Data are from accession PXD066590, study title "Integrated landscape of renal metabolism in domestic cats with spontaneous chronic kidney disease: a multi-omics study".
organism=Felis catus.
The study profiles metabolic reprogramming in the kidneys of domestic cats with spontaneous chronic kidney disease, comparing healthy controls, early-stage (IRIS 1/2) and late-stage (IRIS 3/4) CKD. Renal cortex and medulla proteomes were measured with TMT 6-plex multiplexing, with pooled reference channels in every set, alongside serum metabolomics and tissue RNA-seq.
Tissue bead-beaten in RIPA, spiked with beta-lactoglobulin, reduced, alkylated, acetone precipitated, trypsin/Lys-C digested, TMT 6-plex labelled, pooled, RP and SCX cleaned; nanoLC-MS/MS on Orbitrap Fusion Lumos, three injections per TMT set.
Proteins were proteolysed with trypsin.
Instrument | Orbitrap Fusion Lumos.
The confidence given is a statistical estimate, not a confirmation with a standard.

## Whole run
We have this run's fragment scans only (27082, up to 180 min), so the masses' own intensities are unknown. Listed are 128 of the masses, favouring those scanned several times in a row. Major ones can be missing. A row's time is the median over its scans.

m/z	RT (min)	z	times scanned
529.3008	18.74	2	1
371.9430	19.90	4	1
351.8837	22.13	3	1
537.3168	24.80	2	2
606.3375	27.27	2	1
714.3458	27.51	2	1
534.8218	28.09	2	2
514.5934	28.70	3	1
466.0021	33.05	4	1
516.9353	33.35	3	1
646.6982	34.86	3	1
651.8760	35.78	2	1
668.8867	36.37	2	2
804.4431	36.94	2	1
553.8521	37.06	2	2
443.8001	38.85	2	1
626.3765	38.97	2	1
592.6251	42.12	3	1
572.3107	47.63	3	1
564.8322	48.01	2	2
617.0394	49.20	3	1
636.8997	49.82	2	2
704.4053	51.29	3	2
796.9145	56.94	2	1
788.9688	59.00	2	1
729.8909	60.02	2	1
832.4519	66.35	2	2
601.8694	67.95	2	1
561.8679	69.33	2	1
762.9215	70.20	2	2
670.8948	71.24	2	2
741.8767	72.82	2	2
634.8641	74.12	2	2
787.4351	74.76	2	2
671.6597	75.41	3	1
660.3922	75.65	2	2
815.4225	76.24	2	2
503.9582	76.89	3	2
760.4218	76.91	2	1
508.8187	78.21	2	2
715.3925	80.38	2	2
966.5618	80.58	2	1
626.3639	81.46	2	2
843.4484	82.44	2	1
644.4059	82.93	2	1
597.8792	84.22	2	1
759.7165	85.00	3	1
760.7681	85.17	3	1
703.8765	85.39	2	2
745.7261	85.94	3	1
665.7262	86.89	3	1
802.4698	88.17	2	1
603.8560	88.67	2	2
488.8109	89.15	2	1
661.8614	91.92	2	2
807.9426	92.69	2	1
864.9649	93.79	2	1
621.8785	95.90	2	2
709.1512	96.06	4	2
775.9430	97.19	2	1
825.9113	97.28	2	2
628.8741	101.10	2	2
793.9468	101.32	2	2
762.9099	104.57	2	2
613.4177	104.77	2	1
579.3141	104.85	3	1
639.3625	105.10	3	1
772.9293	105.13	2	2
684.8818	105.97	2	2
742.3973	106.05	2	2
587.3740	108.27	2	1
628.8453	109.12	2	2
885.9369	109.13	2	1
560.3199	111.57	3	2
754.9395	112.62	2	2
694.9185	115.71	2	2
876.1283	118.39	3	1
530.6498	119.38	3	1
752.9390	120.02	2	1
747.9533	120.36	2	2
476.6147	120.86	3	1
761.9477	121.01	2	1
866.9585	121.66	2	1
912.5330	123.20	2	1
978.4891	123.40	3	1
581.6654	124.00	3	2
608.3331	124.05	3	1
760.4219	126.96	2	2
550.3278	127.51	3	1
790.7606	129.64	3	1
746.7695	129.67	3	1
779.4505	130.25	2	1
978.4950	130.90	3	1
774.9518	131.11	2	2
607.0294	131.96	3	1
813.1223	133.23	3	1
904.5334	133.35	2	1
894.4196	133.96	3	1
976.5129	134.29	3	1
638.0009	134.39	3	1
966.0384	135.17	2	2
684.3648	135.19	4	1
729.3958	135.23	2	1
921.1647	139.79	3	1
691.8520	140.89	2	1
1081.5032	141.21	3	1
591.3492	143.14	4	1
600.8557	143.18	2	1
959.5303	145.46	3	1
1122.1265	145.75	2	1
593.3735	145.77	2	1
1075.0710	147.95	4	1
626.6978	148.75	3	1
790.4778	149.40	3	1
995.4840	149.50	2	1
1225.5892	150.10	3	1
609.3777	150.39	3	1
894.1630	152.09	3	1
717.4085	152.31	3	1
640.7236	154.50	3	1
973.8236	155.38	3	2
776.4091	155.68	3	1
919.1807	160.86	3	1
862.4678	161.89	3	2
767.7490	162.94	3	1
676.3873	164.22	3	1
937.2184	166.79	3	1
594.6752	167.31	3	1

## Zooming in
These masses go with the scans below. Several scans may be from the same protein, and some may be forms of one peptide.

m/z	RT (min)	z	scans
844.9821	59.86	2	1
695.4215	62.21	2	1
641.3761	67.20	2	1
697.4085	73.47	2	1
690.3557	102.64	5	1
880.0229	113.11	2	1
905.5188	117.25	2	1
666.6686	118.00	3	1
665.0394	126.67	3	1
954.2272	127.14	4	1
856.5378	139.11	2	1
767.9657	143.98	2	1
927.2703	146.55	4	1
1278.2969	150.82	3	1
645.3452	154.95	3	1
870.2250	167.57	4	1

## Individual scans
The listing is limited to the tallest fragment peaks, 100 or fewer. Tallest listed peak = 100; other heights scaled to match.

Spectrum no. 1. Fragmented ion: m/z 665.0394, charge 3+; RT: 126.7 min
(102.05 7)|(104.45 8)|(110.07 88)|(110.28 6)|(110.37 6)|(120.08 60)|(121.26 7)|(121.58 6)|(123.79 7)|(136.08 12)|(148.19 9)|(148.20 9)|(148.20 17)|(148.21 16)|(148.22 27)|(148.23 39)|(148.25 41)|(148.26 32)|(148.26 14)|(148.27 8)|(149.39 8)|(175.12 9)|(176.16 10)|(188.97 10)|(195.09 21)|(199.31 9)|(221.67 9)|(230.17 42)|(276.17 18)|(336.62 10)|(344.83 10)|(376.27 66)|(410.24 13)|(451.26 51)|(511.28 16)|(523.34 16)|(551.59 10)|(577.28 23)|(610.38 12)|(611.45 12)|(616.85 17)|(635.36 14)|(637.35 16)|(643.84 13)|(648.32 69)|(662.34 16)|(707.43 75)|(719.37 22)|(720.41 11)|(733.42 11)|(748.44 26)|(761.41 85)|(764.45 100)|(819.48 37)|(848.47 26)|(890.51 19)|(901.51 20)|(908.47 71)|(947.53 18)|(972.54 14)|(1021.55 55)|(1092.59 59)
Leading candidate: [+229.1629]-SMEAIFLAHGPSFK[+229.1629] - 99%
Protein: Ectonucleotide pyrophosphatase/phosphodiesterase family member 3 (ENPP3, A0ABI7XG65)
Ions assigned:
102.05  Imm-E
110.07  Imm-H
120.08  Imm-F
195.09  internal-HG
230.17  cleaved tag
376.27  y1
451.26  y6²⁺
523.34  y2
577.28  b3
610.38  y3
616.85  y9²⁺
643.84  b10²⁺
648.32  b4
707.43  y4
761.41  b5
764.45  y5
901.51  y6
908.47  b6
972.54  y7
1021.55  b7
1092.59  b8

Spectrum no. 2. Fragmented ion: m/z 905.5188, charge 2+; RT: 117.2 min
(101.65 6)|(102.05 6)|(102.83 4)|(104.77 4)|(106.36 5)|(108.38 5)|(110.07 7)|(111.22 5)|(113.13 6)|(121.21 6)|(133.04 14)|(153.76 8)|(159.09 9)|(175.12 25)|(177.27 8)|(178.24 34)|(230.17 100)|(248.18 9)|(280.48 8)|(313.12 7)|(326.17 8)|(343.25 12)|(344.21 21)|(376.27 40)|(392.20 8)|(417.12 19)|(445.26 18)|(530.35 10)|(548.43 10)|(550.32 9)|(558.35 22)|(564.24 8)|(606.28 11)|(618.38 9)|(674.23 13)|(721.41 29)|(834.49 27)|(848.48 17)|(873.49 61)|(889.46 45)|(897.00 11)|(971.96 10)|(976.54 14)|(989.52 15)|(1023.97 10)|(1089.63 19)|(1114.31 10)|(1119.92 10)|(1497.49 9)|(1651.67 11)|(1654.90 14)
Leading candidate: [+229.1629]-NTLYLQMNNLK[+229.1629] - 99%
Protein: IgH variable region (A0A291NGY5)
Ions assigned:
230.17  cleaved tag
344.21  b1
376.27  y1
445.26  b2
530.35  a3
558.35  b3
721.41  b4
834.49  b5
848.48  y5
897.00  precursor-NH3²⁺
976.54  y6
1089.63  y7

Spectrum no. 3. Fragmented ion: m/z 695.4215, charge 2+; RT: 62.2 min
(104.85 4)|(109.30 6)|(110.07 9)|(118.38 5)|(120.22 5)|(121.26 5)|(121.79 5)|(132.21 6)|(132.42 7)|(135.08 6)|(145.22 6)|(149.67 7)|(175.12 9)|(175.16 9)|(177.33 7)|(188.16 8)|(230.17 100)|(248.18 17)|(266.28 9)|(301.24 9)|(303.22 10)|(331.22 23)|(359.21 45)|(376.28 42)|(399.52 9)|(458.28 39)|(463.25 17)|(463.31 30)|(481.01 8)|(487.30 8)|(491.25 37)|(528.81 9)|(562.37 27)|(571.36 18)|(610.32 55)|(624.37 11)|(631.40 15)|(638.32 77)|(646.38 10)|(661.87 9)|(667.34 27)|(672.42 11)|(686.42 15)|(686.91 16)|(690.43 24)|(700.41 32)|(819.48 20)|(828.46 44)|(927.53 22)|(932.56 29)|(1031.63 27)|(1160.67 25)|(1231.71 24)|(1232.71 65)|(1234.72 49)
Leading candidate: [+229.1629]-EVLEQVSK[+229.1629] - 99%
Protein: Acyl-CoA synthetase short-chain family member 3, mitochondrial (ACSS3, A0ABI7XHX6)
Ions assigned:
230.17  cleaved tag
331.22  a1
359.21  b1
376.28  y1
458.28  b2
463.31  y2
562.37  y3
571.36  b3
672.42  y4-H2O
686.42  precursor-H2O²⁺
686.91  precursor-NH3²⁺
690.43  y4
700.41  b4
819.48  y5
828.46  b5
927.53  b6
932.56  y6
1031.63  y7

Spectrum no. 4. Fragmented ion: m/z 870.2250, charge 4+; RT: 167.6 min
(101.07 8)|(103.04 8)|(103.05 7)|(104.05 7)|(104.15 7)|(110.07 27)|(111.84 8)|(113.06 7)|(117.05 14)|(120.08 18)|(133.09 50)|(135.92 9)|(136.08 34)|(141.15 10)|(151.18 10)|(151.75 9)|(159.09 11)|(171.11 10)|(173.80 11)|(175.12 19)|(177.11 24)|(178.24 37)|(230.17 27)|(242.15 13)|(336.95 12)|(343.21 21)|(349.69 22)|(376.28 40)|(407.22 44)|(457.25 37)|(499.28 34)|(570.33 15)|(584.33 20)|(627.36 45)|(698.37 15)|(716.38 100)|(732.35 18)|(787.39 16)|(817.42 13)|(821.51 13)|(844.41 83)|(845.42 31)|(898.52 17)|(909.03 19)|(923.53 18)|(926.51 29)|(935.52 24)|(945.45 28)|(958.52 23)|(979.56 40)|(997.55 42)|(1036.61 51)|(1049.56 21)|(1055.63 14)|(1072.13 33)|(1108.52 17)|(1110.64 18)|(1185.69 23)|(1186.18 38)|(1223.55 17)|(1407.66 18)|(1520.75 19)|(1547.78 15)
Leading candidate: [+229.1629]-DLGGSGPLAIGLSVALGHLLAIDYTGC[+57.0215]GINPAR - 99%
Protein: Aquaporin-1 (AQP1, A0ABI7XLC5)
Ions assigned:
110.07  Imm-H
136.08  Imm-Y
171.11  internal-LG
175.12  y1
230.17  cleaved tag
242.15  internal-AIG
343.21  y3
457.25  y4
570.33  y5
627.36  y6
698.37  b6-H2O
716.38  b6
787.39  y7
817.42  y15²⁺
844.41  y8
898.52  a8
926.51  b8
945.45  y9
979.56  b19²⁺
997.55  b9
1108.52  y10
1110.64  b10
1185.69  b23²⁺
1186.18  b23²⁺ iso1
1223.55  y11
1407.66  y13
1520.75  y14

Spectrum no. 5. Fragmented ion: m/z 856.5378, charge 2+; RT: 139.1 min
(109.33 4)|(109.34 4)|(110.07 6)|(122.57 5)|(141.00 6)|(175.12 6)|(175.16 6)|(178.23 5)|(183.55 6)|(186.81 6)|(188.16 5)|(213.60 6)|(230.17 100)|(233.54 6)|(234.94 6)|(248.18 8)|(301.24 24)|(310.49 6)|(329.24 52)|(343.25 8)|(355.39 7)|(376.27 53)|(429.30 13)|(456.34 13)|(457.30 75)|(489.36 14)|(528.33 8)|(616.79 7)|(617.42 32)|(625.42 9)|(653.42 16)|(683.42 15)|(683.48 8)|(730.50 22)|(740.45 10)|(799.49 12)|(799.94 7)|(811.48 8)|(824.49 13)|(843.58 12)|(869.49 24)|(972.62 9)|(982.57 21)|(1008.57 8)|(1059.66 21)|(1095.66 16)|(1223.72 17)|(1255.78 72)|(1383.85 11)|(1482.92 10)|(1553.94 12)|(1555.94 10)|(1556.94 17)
Leading candidate: [+229.1629]-VQPVSEILQLK[+229.1629] - 99%
Protein: Ectonucleotide pyrophosphatase/phosphodiesterase family member 3 (ENPP3, A0ABI7XG65)
Ions assigned:
230.17  cleaved tag
301.24  a1
329.24  b1
376.27  y1
429.30  a2
457.30  b2
489.36  y2
617.42  y3
625.42  a4
653.42  b4
683.42  y10-H2O²⁺
730.50  y4
740.45  b5
843.58  y5
869.49  b6
972.62  y6
982.57  b7
1059.66  y7
1095.66  b8
1223.72  b9
1255.78  y9
1383.85  y10

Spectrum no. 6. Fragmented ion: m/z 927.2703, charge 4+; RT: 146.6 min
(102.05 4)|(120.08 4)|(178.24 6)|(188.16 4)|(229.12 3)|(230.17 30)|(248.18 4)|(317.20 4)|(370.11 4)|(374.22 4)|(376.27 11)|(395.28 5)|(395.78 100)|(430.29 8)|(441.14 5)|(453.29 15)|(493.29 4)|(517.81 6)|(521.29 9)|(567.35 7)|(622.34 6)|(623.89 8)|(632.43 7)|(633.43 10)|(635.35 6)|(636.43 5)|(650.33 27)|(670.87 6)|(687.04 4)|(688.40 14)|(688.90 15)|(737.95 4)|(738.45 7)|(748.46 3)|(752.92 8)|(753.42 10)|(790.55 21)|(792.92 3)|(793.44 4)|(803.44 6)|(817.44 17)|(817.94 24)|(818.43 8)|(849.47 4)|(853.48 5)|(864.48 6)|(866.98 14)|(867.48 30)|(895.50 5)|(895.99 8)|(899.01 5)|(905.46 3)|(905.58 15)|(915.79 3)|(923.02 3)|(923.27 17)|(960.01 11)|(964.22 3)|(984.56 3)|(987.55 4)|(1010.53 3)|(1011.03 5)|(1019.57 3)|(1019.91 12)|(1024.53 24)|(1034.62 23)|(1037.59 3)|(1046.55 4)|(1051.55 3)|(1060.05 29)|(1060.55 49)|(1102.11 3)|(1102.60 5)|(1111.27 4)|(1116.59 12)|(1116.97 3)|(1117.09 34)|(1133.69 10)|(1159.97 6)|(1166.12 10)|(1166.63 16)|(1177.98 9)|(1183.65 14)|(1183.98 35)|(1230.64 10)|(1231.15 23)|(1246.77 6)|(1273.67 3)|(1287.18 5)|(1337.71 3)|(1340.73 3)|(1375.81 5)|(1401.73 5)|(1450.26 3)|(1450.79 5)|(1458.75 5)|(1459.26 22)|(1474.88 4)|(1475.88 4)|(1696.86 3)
Leading candidate: [+229.1629]-SGFEPASLK[+229.1629]EEVGEEAIVELVEN[+0.9840]GK[+229.1629]K[+229.1629] - 99%
Protein: Myosin-9 (MYH9, A0ABI7YXZ1)
Ions assigned:
102.05  Imm-E
120.08  Imm-F
229.12  internal-EV
230.17  cleaved tag
317.20  b1
374.22  b2
376.27  y1
395.78  y3²⁺
453.29  y4²⁺
493.29  a3
517.81  y5²⁺
521.29  b3
567.35  y6²⁺
622.34  a4
623.89  y7²⁺
650.33  b4
688.40  b9²⁺
688.90  b9²⁺ iso1
737.95  y9²⁺
738.45  y9²⁺ iso1
752.92  b10²⁺
753.42  b10²⁺ iso1
790.55  y3
817.44  b11²⁺
817.94  b11²⁺ iso1
818.43  b6
866.98  b12²⁺
895.50  b13²⁺
895.99  b13²⁺ iso1
905.58  y4
923.02  precursor-NH3⁴⁺
960.01  b14²⁺
987.55  y14²⁺
1019.57  y22³⁺
1024.53  b15²⁺
1034.62  y5
1060.05  b16²⁺
1060.55  b16²⁺ iso1
1116.59  b17²⁺
1133.69  y6
1166.12  b18²⁺
1166.63  b18²⁺ iso1
1230.64  b19²⁺
1231.15  b19²⁺ iso1
1246.77  y7
1287.18  b20²⁺
1458.75  b23²⁺
1474.88  y9
1475.88  y9 iso1

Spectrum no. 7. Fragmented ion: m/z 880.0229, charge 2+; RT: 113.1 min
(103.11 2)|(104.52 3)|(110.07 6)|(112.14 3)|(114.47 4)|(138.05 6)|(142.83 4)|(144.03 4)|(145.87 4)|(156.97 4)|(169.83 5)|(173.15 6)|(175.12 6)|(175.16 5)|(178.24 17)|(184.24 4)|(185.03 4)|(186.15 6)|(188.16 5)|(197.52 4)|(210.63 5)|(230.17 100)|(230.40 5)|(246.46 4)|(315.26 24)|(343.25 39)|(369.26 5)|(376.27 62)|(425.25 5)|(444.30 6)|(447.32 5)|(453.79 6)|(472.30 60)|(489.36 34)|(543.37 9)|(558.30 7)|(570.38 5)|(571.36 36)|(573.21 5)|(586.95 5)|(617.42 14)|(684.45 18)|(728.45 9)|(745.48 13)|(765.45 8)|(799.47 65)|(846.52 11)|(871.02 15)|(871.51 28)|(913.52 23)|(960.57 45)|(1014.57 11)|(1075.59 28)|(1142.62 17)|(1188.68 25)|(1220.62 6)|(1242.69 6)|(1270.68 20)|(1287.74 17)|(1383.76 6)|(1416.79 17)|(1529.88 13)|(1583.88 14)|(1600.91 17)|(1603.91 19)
Leading candidate: [+229.1629]-IEVLDNTQQLK[+229.1629] - 99%
Protein: phenylalanine 4-monooxygenase (PAH, A0ABI7Y1B0)
Ions assigned:
230.17  cleaved tag
315.26  a1
343.25  b1
376.27  y1
444.30  a2
472.30  b2
489.36  y2
543.37  a3
571.36  b3
617.42  y3
684.45  b4
728.45  y4-NH3
745.48  y4
799.47  b5
846.52  y5
871.02  precursor-H2O²⁺
871.51  precursor-NH3²⁺
913.52  b6
960.57  y6
1014.57  b7
1075.59  y7
1142.62  b8
1188.68  y8
1242.69  a9
1270.68  b9
1287.74  y9
1383.76  b10
1416.79  y10

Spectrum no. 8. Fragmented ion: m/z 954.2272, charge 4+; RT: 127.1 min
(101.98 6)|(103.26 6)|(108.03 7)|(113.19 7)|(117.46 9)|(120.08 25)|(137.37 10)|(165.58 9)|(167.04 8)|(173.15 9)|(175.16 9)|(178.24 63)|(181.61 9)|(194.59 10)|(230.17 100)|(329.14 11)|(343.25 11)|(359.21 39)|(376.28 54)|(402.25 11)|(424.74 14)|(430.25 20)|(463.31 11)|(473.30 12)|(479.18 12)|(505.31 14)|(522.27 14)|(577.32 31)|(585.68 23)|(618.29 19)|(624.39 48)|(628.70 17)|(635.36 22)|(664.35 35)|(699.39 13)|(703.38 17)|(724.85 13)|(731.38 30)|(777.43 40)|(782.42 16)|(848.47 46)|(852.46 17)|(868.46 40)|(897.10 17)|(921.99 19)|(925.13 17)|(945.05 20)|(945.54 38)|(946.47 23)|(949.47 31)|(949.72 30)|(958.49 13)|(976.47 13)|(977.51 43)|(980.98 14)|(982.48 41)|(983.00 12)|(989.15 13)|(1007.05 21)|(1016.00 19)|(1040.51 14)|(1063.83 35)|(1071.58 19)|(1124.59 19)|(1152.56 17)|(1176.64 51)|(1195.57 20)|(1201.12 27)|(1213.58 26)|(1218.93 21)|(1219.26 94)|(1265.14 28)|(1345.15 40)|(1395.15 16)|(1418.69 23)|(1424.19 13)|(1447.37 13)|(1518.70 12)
Leading candidate: [+229.1629]-EAFSLAEFC[+57.0215]EEEEEEK[+229.1629]K[+229.1629]GDEDFTK[+229.1629] with an M+1 precursor - 99%
Protein: Family with sequence similarity 114 member A2 (FAM114A2, A0ABI7X1I5)
Ions assigned:
120.08  Imm-F
230.17  cleaved tag
359.21  b1
376.28  y1
402.25  a2
430.25  b2
577.32  b3
585.68  y9³⁺
624.39  y3
628.70  y10³⁺
664.35  b4
699.39  y8²⁺
777.43  b5
848.47  b6
868.46  y5
897.10  y16³⁺
925.13  b17³⁺
949.47  precursor-H2O⁴⁺
949.72  precursor-NH3⁴⁺
977.51  b7
982.48  b19³⁺
989.15  y18³⁺
1007.05  y11²⁺
1040.51  y7
1063.83  b21³⁺
1071.58  y12²⁺
1124.59  b8
1265.14  y15²⁺
1345.15  y16²⁺
1418.69  y17²⁺

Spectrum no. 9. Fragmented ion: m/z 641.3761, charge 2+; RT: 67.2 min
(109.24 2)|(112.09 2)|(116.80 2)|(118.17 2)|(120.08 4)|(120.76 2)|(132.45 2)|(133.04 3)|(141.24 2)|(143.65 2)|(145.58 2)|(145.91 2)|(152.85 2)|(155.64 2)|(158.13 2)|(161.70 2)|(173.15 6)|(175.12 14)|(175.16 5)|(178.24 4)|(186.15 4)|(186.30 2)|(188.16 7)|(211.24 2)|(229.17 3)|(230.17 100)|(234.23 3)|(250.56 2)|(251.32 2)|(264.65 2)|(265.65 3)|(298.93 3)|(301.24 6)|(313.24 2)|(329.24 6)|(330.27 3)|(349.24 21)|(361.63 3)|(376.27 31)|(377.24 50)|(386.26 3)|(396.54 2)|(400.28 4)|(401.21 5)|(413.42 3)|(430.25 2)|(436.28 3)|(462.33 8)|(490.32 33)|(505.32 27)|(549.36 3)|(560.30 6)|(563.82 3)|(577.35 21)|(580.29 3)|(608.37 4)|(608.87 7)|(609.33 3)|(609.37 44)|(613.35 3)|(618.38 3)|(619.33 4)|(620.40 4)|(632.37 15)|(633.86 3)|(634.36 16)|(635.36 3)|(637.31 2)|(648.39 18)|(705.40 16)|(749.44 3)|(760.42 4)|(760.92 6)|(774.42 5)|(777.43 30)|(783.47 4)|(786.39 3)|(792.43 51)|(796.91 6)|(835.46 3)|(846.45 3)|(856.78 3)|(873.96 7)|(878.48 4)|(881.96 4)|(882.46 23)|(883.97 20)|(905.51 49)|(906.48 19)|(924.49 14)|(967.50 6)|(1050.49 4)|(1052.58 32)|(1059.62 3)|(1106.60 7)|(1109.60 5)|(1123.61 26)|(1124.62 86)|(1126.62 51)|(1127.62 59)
Leading candidate: not identified

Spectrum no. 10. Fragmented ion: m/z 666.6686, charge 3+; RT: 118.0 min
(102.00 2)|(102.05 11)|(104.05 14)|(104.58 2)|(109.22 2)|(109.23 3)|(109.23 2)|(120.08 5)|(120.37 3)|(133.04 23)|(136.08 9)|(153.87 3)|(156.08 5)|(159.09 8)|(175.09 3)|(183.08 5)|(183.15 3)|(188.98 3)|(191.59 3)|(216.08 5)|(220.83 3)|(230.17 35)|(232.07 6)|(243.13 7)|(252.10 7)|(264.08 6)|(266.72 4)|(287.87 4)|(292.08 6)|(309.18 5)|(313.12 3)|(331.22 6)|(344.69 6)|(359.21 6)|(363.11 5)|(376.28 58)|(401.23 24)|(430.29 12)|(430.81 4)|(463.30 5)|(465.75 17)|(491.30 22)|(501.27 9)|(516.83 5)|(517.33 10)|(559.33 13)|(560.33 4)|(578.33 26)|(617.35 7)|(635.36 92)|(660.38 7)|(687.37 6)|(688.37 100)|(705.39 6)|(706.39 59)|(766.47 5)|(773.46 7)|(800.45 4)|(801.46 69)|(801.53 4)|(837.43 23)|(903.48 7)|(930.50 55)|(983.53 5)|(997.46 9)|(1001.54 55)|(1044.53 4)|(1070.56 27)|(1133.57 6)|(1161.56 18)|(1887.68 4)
Leading candidate: [+229.1629]-TVEEIEAC[+57.0215]MAGSDK[+229.1629] - 99%
Protein: Xaa-Pro dipeptidase (PEPD, A0ABI7X468)
Ions assigned:
102.05  Imm-E
104.05  Imm-M
133.04  Imm-C(cam)
230.17  cleaved tag
232.07  internal-AC[+57.0215]
243.13  internal-EI
264.08  internal-C[+57.0215]M-CO
292.08  internal-C[+57.0215]M
309.18  y4-H2O²⁺
331.22  b1
363.11  internal-AC[+57.0215]M
376.28  y1
430.29  b2
491.30  y2
559.33  b3
560.33  y3-H2O
578.33  y3
617.35  y4-H2O
635.36  y4
660.38  a4
688.37  b4
706.39  y5
773.46  a5
801.46  b5
837.43  y6
930.50  b6
983.53  b7-H2O
997.46  y7
1001.54  b7
1133.57  a8
1161.56  b8

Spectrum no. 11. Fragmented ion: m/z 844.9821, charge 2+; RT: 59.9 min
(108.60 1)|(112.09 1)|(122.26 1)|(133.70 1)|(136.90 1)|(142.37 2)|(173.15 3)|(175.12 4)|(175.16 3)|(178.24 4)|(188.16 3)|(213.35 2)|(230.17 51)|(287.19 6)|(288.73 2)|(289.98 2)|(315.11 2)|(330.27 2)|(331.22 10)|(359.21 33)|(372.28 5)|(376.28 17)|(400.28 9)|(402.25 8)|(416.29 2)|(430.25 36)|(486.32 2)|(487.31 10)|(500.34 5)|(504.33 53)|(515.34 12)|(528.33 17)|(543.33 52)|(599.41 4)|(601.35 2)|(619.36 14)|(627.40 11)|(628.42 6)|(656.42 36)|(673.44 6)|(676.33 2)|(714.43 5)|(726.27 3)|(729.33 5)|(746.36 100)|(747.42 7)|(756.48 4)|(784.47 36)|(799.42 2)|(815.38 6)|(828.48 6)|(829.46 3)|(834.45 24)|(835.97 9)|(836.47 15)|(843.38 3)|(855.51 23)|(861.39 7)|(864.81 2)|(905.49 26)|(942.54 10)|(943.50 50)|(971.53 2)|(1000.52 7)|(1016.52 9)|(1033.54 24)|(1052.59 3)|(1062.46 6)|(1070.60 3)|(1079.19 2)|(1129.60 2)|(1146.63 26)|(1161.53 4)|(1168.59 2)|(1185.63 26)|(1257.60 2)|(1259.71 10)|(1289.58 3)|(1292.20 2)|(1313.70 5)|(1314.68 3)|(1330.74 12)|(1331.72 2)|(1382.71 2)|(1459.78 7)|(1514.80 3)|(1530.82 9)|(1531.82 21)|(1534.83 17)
Leading candidate: [+229.1629]-EALLQASQDQK[+229.1629] - 99%
Protein: FERM domain-containing protein (MSN, A0ABI7X2K5)
Ions assigned:
230.17  cleaved tag
331.22  a1
359.21  b1
376.28  y1
402.25  a2
430.25  b2
486.32  y2-H2O
487.31  y2-NH3
504.33  y2
515.34  a3
543.33  b3
601.35  y3-H2O
619.36  y3
628.42  a4
656.42  b4
747.42  y4
756.48  a5
784.47  b5
834.45  y5
835.97  precursor-H2O²⁺
836.47  precursor-NH3²⁺
855.51  b6
905.49  y6
942.54  b7
1016.52  y7-NH3
1033.54  y7
1052.59  b8-H2O
1070.60  b8
1129.60  y8-NH3
1146.63  y8
1168.59  b9-NH3
1185.63  b9
1259.71  y9
1330.74  y10

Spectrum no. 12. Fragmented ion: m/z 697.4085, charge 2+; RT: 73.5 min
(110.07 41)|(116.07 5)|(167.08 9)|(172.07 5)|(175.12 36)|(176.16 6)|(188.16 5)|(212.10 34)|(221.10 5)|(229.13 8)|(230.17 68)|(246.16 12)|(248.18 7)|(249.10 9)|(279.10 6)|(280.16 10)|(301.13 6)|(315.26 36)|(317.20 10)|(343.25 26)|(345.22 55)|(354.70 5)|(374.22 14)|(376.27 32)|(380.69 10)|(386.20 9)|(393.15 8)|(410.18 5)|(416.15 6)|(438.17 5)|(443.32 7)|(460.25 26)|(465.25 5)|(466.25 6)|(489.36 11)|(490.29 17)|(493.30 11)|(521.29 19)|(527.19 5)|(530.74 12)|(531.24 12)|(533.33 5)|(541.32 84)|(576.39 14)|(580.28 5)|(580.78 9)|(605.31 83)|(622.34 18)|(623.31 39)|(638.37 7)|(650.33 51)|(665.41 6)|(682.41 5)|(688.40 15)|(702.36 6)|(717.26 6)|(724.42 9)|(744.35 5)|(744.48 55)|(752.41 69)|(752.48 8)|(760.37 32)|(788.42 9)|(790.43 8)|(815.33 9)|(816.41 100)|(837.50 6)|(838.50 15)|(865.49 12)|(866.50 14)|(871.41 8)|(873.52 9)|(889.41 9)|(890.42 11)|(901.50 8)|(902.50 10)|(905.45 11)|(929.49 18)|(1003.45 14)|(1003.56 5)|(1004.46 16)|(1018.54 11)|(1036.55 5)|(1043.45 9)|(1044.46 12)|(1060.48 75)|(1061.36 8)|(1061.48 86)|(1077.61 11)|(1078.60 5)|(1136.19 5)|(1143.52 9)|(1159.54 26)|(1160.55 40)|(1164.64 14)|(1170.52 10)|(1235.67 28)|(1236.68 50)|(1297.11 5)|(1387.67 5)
Against scan 6, the neutral mass is about 2312.25 Da lighter. The peaks in common include scan 6's b1, b2, b3, b4 and y1.
Leading candidate: [+229.1629]-SGFEPASLK[+229.1629] - 90%
Protein: Myosin-9 (MYH9, A0ABI7YXZ1)
Ions assigned:
230.17  cleaved tag
317.20  b1
374.22  b2
376.27  y1
489.36  y2
493.30  a3
521.29  b3
576.39  y3
622.34  a4
650.33  b4
688.40  precursor-H2O²⁺
744.48  y5
873.52  y6
905.45  b7
1003.56  y7-NH3
1018.54  b8
1077.61  y8
Likely also present: [+229.1629]-IM[+15.9949]DPNIVGNEHYDVAR [z=3] - y1 175.12, y2 246.16, y3 345.22, y4 460.25, b2 490.29, b3 605.31, y5 623.31, b4 702.36, y6 760.37, b5 816.41, y7 889.41, b6 929.49, y8 1003.45, y9 1060.48, y10 1159.54

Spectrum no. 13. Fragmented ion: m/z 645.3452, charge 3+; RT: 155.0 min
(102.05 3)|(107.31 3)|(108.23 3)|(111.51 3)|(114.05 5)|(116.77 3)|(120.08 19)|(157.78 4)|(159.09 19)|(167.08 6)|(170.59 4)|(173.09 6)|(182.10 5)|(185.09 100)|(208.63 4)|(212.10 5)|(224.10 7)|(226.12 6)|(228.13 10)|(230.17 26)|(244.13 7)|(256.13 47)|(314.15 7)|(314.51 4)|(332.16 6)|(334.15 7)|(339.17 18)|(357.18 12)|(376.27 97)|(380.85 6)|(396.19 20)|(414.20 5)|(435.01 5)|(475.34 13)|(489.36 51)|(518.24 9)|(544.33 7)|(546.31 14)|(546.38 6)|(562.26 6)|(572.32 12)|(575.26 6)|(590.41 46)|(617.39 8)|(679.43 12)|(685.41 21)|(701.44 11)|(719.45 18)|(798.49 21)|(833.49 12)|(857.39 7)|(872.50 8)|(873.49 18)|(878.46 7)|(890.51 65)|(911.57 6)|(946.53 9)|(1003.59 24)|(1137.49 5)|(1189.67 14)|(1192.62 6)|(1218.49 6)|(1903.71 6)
Leading candidate: [+42.0106]-AAATGPSFWLGNETLK[+229.1629] - 99%
Protein: Xaa-Pro dipeptidase (PEPD, A0ABI7X468)
Ions assigned:
102.05  Imm-E
114.05  b1
120.08  Imm-F
159.09  Imm-W
167.08  b2-H2O
173.09  internal-AT
185.09  b2
226.12  internal-AAT-H2O
228.13  a3
230.17  cleaved tag
244.13  internal-AAT
256.13  b3
314.15  internal-PSF-H2O
332.16  internal-PSF
334.15  internal-FW
339.17  b4-H2O
357.18  b4
376.27  y1
396.19  b5-H2O
414.20  b5
489.36  y2
518.24  internal-PSFW
590.41  y3
701.44  y4-H2O
719.45  y4
833.49  y5
872.50  y6-H2O
873.49  y6-NH3
890.51  y6
1003.59  y7
1189.67  y8

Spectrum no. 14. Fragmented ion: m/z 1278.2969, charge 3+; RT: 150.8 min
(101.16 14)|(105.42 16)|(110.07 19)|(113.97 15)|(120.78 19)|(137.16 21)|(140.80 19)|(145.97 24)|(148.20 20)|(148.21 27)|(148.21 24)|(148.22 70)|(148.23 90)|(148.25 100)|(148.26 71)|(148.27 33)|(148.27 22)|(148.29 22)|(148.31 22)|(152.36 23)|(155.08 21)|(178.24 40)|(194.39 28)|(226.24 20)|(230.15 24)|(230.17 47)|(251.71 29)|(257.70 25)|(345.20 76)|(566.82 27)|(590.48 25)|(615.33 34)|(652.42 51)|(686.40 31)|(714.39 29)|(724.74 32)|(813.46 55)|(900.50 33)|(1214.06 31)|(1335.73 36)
Leading candidate: [+229.1629]-N[+0.9840]GVNVVSGPVFDYNYDGHFDAPNEITEYIK[+229.1629] - 90%
Protein: Ectonucleotide pyrophosphatase/phosphodiesterase family member 3 (ENPP3, A0ABI7XG65)
Ions assigned:
110.07  Imm-H
230.17  cleaved tag
345.20  b1
615.33  b4
652.42  y3
686.40  a5
714.39  b5
813.46  b6
900.50  b7
1214.06  b20²⁺
1335.73  y9

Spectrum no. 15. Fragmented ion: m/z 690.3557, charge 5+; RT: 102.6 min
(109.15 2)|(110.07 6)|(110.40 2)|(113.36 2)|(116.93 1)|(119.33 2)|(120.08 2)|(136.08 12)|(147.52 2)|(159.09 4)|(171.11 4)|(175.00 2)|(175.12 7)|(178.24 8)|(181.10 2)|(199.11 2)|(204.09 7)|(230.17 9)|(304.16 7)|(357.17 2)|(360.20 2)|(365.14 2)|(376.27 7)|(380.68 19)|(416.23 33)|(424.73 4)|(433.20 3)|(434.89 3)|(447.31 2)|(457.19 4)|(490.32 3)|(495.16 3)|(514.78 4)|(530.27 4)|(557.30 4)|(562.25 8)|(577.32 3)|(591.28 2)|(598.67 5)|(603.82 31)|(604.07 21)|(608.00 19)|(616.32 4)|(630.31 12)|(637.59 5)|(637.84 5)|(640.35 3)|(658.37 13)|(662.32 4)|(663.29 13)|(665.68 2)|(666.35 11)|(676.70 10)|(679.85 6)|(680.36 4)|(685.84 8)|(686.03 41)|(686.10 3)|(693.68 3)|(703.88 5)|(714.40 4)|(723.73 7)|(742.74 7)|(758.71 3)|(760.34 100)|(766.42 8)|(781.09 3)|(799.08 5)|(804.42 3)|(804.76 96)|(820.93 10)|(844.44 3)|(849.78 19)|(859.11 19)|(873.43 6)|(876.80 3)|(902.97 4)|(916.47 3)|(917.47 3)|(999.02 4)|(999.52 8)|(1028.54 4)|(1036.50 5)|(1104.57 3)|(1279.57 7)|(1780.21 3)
Leading candidate: [+229.1629]-ADFREPNAEVPRPIPHIGADYIPTEEER - 99%
Protein: OCIA domain-containing protein 1 (OCIAD1, A0ABI7W5U7)
Ions assigned:
110.07  Imm-H
120.08  Imm-F
136.08  Imm-Y
171.11  internal-IG
175.12  y1
181.10  internal-PT-H2O
199.11  internal-PT
230.17  cleaved tag
304.16  y2
357.17  internal-IGAD
360.20  b4²⁺
380.68  y6²⁺
416.23  b2
424.73  b5²⁺
433.20  y3
530.27  b7²⁺
562.25  y4
591.28  internal-PHIGAD
608.00  b14³⁺
630.31  b9²⁺
640.35  b15³⁺
663.29  y5
679.85  b10²⁺
686.03  b16³⁺
723.73  b17³⁺
742.74  b18³⁺
760.34  y6
766.42  b19³⁺
804.76  b20³⁺
859.11  b21³⁺
873.43  y7
902.97  b14-NH3²⁺
1028.54  b16²⁺
1036.50  y8
1279.57  y11

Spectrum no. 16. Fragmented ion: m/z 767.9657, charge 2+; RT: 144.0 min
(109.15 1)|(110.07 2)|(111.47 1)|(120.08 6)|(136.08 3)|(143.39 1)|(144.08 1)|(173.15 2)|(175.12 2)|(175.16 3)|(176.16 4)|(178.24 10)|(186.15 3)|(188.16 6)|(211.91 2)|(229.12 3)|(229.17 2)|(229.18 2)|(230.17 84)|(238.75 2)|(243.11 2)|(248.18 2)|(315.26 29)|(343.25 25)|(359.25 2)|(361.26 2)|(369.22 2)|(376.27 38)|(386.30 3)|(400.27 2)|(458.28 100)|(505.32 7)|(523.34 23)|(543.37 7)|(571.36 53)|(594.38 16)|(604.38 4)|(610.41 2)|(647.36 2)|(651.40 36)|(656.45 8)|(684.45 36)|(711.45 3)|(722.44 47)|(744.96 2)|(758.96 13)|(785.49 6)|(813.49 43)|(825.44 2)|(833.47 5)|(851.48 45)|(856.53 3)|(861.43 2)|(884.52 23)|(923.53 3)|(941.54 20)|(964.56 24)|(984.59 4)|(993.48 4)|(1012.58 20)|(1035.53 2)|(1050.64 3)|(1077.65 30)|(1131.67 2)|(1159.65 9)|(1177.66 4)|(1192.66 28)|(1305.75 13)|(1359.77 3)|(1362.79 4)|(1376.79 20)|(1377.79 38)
Leading candidate: [+229.1629]-IDLIEAGAFK[+229.1629] - 99%
Protein: Xaa-Arg dipeptidase (PM20D2, A0ABI7XM68)
Ions assigned:
120.08  Imm-F
229.12  internal-DL
230.17  cleaved tag
315.26  a1
343.25  b1
359.25  y1-NH3
376.27  y1
458.28  b2
523.34  y2
543.37  a3
571.36  b3
594.38  y3
651.40  y4
656.45  a4
684.45  b4
722.44  y5
758.96  precursor-H2O²⁺
785.49  a5
813.49  b5
833.47  y6-H2O
851.48  y6
856.53  a6
884.52  b6
923.53  b7-H2O
941.54  b7
964.56  y7
984.59  a8
1012.58  b8
1077.65  y8
1159.65  b9
1192.66  y9

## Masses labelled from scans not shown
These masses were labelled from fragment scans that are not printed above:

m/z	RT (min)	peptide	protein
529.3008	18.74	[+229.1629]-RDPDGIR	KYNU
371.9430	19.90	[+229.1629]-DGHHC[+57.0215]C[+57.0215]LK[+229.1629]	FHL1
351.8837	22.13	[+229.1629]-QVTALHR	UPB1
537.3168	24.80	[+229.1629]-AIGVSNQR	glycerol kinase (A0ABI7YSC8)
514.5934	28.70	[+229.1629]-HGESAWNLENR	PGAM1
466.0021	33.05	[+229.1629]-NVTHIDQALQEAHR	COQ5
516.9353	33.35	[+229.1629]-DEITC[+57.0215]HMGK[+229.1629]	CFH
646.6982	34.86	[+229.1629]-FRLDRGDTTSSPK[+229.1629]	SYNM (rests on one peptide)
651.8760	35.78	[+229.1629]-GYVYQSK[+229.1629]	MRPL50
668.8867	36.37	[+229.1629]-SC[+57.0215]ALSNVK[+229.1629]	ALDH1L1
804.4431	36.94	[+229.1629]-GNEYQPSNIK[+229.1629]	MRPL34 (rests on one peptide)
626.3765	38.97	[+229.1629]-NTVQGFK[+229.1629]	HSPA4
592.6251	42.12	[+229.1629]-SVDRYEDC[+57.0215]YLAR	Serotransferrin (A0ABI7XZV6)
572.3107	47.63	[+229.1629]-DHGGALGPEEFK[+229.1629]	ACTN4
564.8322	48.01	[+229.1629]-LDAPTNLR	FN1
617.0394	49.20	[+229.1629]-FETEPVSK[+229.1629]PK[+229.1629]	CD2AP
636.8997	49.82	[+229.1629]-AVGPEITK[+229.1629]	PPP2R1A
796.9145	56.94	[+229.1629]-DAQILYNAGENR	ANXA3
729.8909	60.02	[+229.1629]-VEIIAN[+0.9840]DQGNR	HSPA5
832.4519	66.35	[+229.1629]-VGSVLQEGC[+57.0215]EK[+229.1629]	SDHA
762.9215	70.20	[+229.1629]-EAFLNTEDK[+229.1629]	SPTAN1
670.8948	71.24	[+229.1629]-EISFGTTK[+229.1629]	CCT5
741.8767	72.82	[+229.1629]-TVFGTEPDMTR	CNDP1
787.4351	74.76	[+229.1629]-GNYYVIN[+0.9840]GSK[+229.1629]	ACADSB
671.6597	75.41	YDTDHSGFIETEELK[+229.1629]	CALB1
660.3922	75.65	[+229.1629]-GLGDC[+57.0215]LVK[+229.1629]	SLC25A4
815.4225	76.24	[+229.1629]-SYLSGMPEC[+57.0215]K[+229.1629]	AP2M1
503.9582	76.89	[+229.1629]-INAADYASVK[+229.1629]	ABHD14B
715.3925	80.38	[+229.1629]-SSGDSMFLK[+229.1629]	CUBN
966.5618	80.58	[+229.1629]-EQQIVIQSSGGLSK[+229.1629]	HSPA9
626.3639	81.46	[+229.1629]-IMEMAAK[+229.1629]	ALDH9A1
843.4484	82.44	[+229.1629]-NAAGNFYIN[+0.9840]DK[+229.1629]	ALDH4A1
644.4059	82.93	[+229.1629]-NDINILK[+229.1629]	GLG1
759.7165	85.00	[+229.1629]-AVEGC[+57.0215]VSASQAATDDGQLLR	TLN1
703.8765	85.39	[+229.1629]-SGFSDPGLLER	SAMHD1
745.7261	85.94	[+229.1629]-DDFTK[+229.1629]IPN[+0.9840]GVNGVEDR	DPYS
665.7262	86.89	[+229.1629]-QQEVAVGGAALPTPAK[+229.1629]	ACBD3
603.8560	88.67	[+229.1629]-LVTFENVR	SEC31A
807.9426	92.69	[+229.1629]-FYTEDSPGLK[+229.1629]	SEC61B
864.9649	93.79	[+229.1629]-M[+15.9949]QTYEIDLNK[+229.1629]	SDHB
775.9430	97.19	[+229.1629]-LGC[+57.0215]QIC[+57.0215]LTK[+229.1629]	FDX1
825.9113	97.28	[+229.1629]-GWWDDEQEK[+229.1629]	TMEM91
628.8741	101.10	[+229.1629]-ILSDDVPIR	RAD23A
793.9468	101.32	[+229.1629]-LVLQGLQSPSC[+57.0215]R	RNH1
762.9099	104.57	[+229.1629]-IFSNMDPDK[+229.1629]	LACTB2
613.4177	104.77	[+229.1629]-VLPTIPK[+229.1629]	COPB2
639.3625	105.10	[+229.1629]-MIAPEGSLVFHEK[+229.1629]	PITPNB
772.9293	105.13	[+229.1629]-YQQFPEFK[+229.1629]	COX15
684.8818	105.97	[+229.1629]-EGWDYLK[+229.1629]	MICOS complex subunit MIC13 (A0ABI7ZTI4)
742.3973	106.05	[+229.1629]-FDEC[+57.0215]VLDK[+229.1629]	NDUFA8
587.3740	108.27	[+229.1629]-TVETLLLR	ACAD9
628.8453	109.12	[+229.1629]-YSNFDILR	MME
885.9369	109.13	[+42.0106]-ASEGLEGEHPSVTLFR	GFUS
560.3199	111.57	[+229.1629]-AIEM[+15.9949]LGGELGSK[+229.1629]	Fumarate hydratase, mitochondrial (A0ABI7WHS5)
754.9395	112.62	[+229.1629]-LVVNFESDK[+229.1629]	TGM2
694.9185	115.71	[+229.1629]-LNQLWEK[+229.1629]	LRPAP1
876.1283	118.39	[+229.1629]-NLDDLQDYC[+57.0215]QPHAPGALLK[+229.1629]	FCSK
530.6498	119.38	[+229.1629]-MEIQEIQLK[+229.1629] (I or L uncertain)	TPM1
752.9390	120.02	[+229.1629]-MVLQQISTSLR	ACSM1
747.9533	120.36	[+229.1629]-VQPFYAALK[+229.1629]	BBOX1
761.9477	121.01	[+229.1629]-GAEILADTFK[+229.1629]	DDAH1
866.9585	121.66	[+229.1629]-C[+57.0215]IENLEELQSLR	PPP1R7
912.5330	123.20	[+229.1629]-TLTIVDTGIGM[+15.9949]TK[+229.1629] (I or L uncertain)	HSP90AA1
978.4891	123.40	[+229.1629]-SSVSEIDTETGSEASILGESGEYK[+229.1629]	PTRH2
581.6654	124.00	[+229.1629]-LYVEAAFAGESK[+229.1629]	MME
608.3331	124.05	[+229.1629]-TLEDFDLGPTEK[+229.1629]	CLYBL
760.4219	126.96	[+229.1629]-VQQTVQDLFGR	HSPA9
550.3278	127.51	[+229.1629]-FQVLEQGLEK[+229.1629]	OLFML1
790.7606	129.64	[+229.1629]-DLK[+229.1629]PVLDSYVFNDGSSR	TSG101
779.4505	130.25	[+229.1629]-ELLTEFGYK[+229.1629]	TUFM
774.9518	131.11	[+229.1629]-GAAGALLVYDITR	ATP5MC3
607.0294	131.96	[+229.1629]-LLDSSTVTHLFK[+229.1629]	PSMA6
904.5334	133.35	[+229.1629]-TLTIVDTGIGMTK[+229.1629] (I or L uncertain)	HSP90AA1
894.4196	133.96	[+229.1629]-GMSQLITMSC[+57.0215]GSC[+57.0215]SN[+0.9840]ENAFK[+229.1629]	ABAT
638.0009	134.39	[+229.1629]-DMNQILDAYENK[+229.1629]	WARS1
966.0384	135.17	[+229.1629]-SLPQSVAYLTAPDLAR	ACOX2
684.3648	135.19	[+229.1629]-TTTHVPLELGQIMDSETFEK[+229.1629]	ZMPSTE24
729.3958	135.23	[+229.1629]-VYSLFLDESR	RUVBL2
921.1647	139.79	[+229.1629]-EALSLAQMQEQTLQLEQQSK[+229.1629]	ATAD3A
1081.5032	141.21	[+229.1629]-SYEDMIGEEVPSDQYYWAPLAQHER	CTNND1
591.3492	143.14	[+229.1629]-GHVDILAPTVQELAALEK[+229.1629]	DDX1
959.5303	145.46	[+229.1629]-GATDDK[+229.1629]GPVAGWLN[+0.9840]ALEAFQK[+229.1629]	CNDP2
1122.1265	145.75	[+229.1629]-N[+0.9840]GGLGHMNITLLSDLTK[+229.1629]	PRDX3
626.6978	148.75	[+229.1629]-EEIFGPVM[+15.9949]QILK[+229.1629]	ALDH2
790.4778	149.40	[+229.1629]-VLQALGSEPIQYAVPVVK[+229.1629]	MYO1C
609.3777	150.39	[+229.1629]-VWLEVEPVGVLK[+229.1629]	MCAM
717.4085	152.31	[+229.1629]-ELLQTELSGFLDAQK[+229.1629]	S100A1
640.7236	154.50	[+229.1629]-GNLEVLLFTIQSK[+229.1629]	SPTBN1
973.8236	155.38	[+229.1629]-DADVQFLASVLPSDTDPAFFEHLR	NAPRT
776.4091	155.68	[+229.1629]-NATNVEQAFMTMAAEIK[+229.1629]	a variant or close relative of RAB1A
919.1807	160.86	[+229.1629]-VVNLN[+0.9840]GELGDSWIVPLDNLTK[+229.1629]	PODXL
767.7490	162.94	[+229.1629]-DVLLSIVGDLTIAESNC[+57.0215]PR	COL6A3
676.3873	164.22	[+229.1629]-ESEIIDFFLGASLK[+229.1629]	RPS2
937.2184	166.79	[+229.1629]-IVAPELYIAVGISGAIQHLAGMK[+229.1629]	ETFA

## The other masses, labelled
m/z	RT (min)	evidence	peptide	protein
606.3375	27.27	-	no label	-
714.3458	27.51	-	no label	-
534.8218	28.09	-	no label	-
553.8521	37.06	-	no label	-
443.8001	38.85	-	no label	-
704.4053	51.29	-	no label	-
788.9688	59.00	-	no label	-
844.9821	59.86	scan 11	[+229.1629]-EALLQASQDQK[+229.1629]	MSN
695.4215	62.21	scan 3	[+229.1629]-EVLEQVSK[+229.1629]	ACSS3
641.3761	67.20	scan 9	no label	-
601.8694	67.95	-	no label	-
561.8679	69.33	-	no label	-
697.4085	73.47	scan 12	[+229.1629]-SGFEPASLK[+229.1629]	MYH9
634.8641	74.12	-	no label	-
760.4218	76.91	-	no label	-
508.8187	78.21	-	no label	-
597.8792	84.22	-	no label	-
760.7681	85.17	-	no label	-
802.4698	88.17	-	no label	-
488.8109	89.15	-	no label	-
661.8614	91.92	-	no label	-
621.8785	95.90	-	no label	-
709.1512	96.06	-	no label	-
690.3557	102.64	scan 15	[+229.1629]-ADFREPNAEVPRPIPHIGADYIPTEEER	OCIAD1
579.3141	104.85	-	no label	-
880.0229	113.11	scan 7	[+229.1629]-IEVLDNTQQLK[+229.1629]	PAH
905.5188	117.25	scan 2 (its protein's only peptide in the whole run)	[+229.1629]-NTLYLQMNNLK[+229.1629]	IgH variable region (A0A291NGY5) (rests on one peptide)
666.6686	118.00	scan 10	[+229.1629]-TVEEIEAC[+57.0215]MAGSDK[+229.1629]	PEPD
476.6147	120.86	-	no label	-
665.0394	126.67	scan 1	[+229.1629]-SMEAIFLAHGPSFK[+229.1629]	ENPP3
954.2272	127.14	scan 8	[+229.1629]-EAFSLAEFC[+57.0215]EEEEEEK[+229.1629]K[+229.1629]GDEDFTK[+229.1629] with an M+1 precursor	FAM114A2
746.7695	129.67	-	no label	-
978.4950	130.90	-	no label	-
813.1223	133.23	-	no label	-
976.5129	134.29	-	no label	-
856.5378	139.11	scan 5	[+229.1629]-VQPVSEILQLK[+229.1629]	ENPP3
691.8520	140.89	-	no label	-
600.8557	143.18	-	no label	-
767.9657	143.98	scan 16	[+229.1629]-IDLIEAGAFK[+229.1629]	PM20D2
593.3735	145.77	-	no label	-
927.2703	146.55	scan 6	[+229.1629]-SGFEPASLK[+229.1629]EEVGEEAIVELVEN[+0.9840]GK[+229.1629]K[+229.1629]	MYH9
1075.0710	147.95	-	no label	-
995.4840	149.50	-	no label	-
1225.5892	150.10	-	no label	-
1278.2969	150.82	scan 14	[+229.1629]-N[+0.9840]GVNVVSGPVFDYNYDGHFDAPNEITEYIK[+229.1629]	ENPP3
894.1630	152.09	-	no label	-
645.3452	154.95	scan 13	[+42.0106]-AAATGPSFWLGNETLK[+229.1629]	PEPD
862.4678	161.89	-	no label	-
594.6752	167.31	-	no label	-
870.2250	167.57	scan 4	[+229.1629]-DLGGSGPLAIGLSVALGHLLAIDYTGC[+57.0215]GINPAR	AQP1

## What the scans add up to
- Scans 1, 5 and 14: 3 peptides of Ectonucleotide pyrophosphatase/phosphodiesterase family member 3 (ENPP3, A0ABI7XG65). These scans cover residues 490-503, 740-769 and 854-864 of its 874 residues.
- Scans 6 and 12: 2 peptides of Myosin-9 (MYH9, A0ABI7YXZ1). These scans cover residues 39-64 of its 1981 residues.
- Scans 10 and 13: 2 peptides of Xaa-Pro dipeptidase (PEPD, A0ABI7X468). These scans cover residues 2-17 and 455-468 of its 477 residues.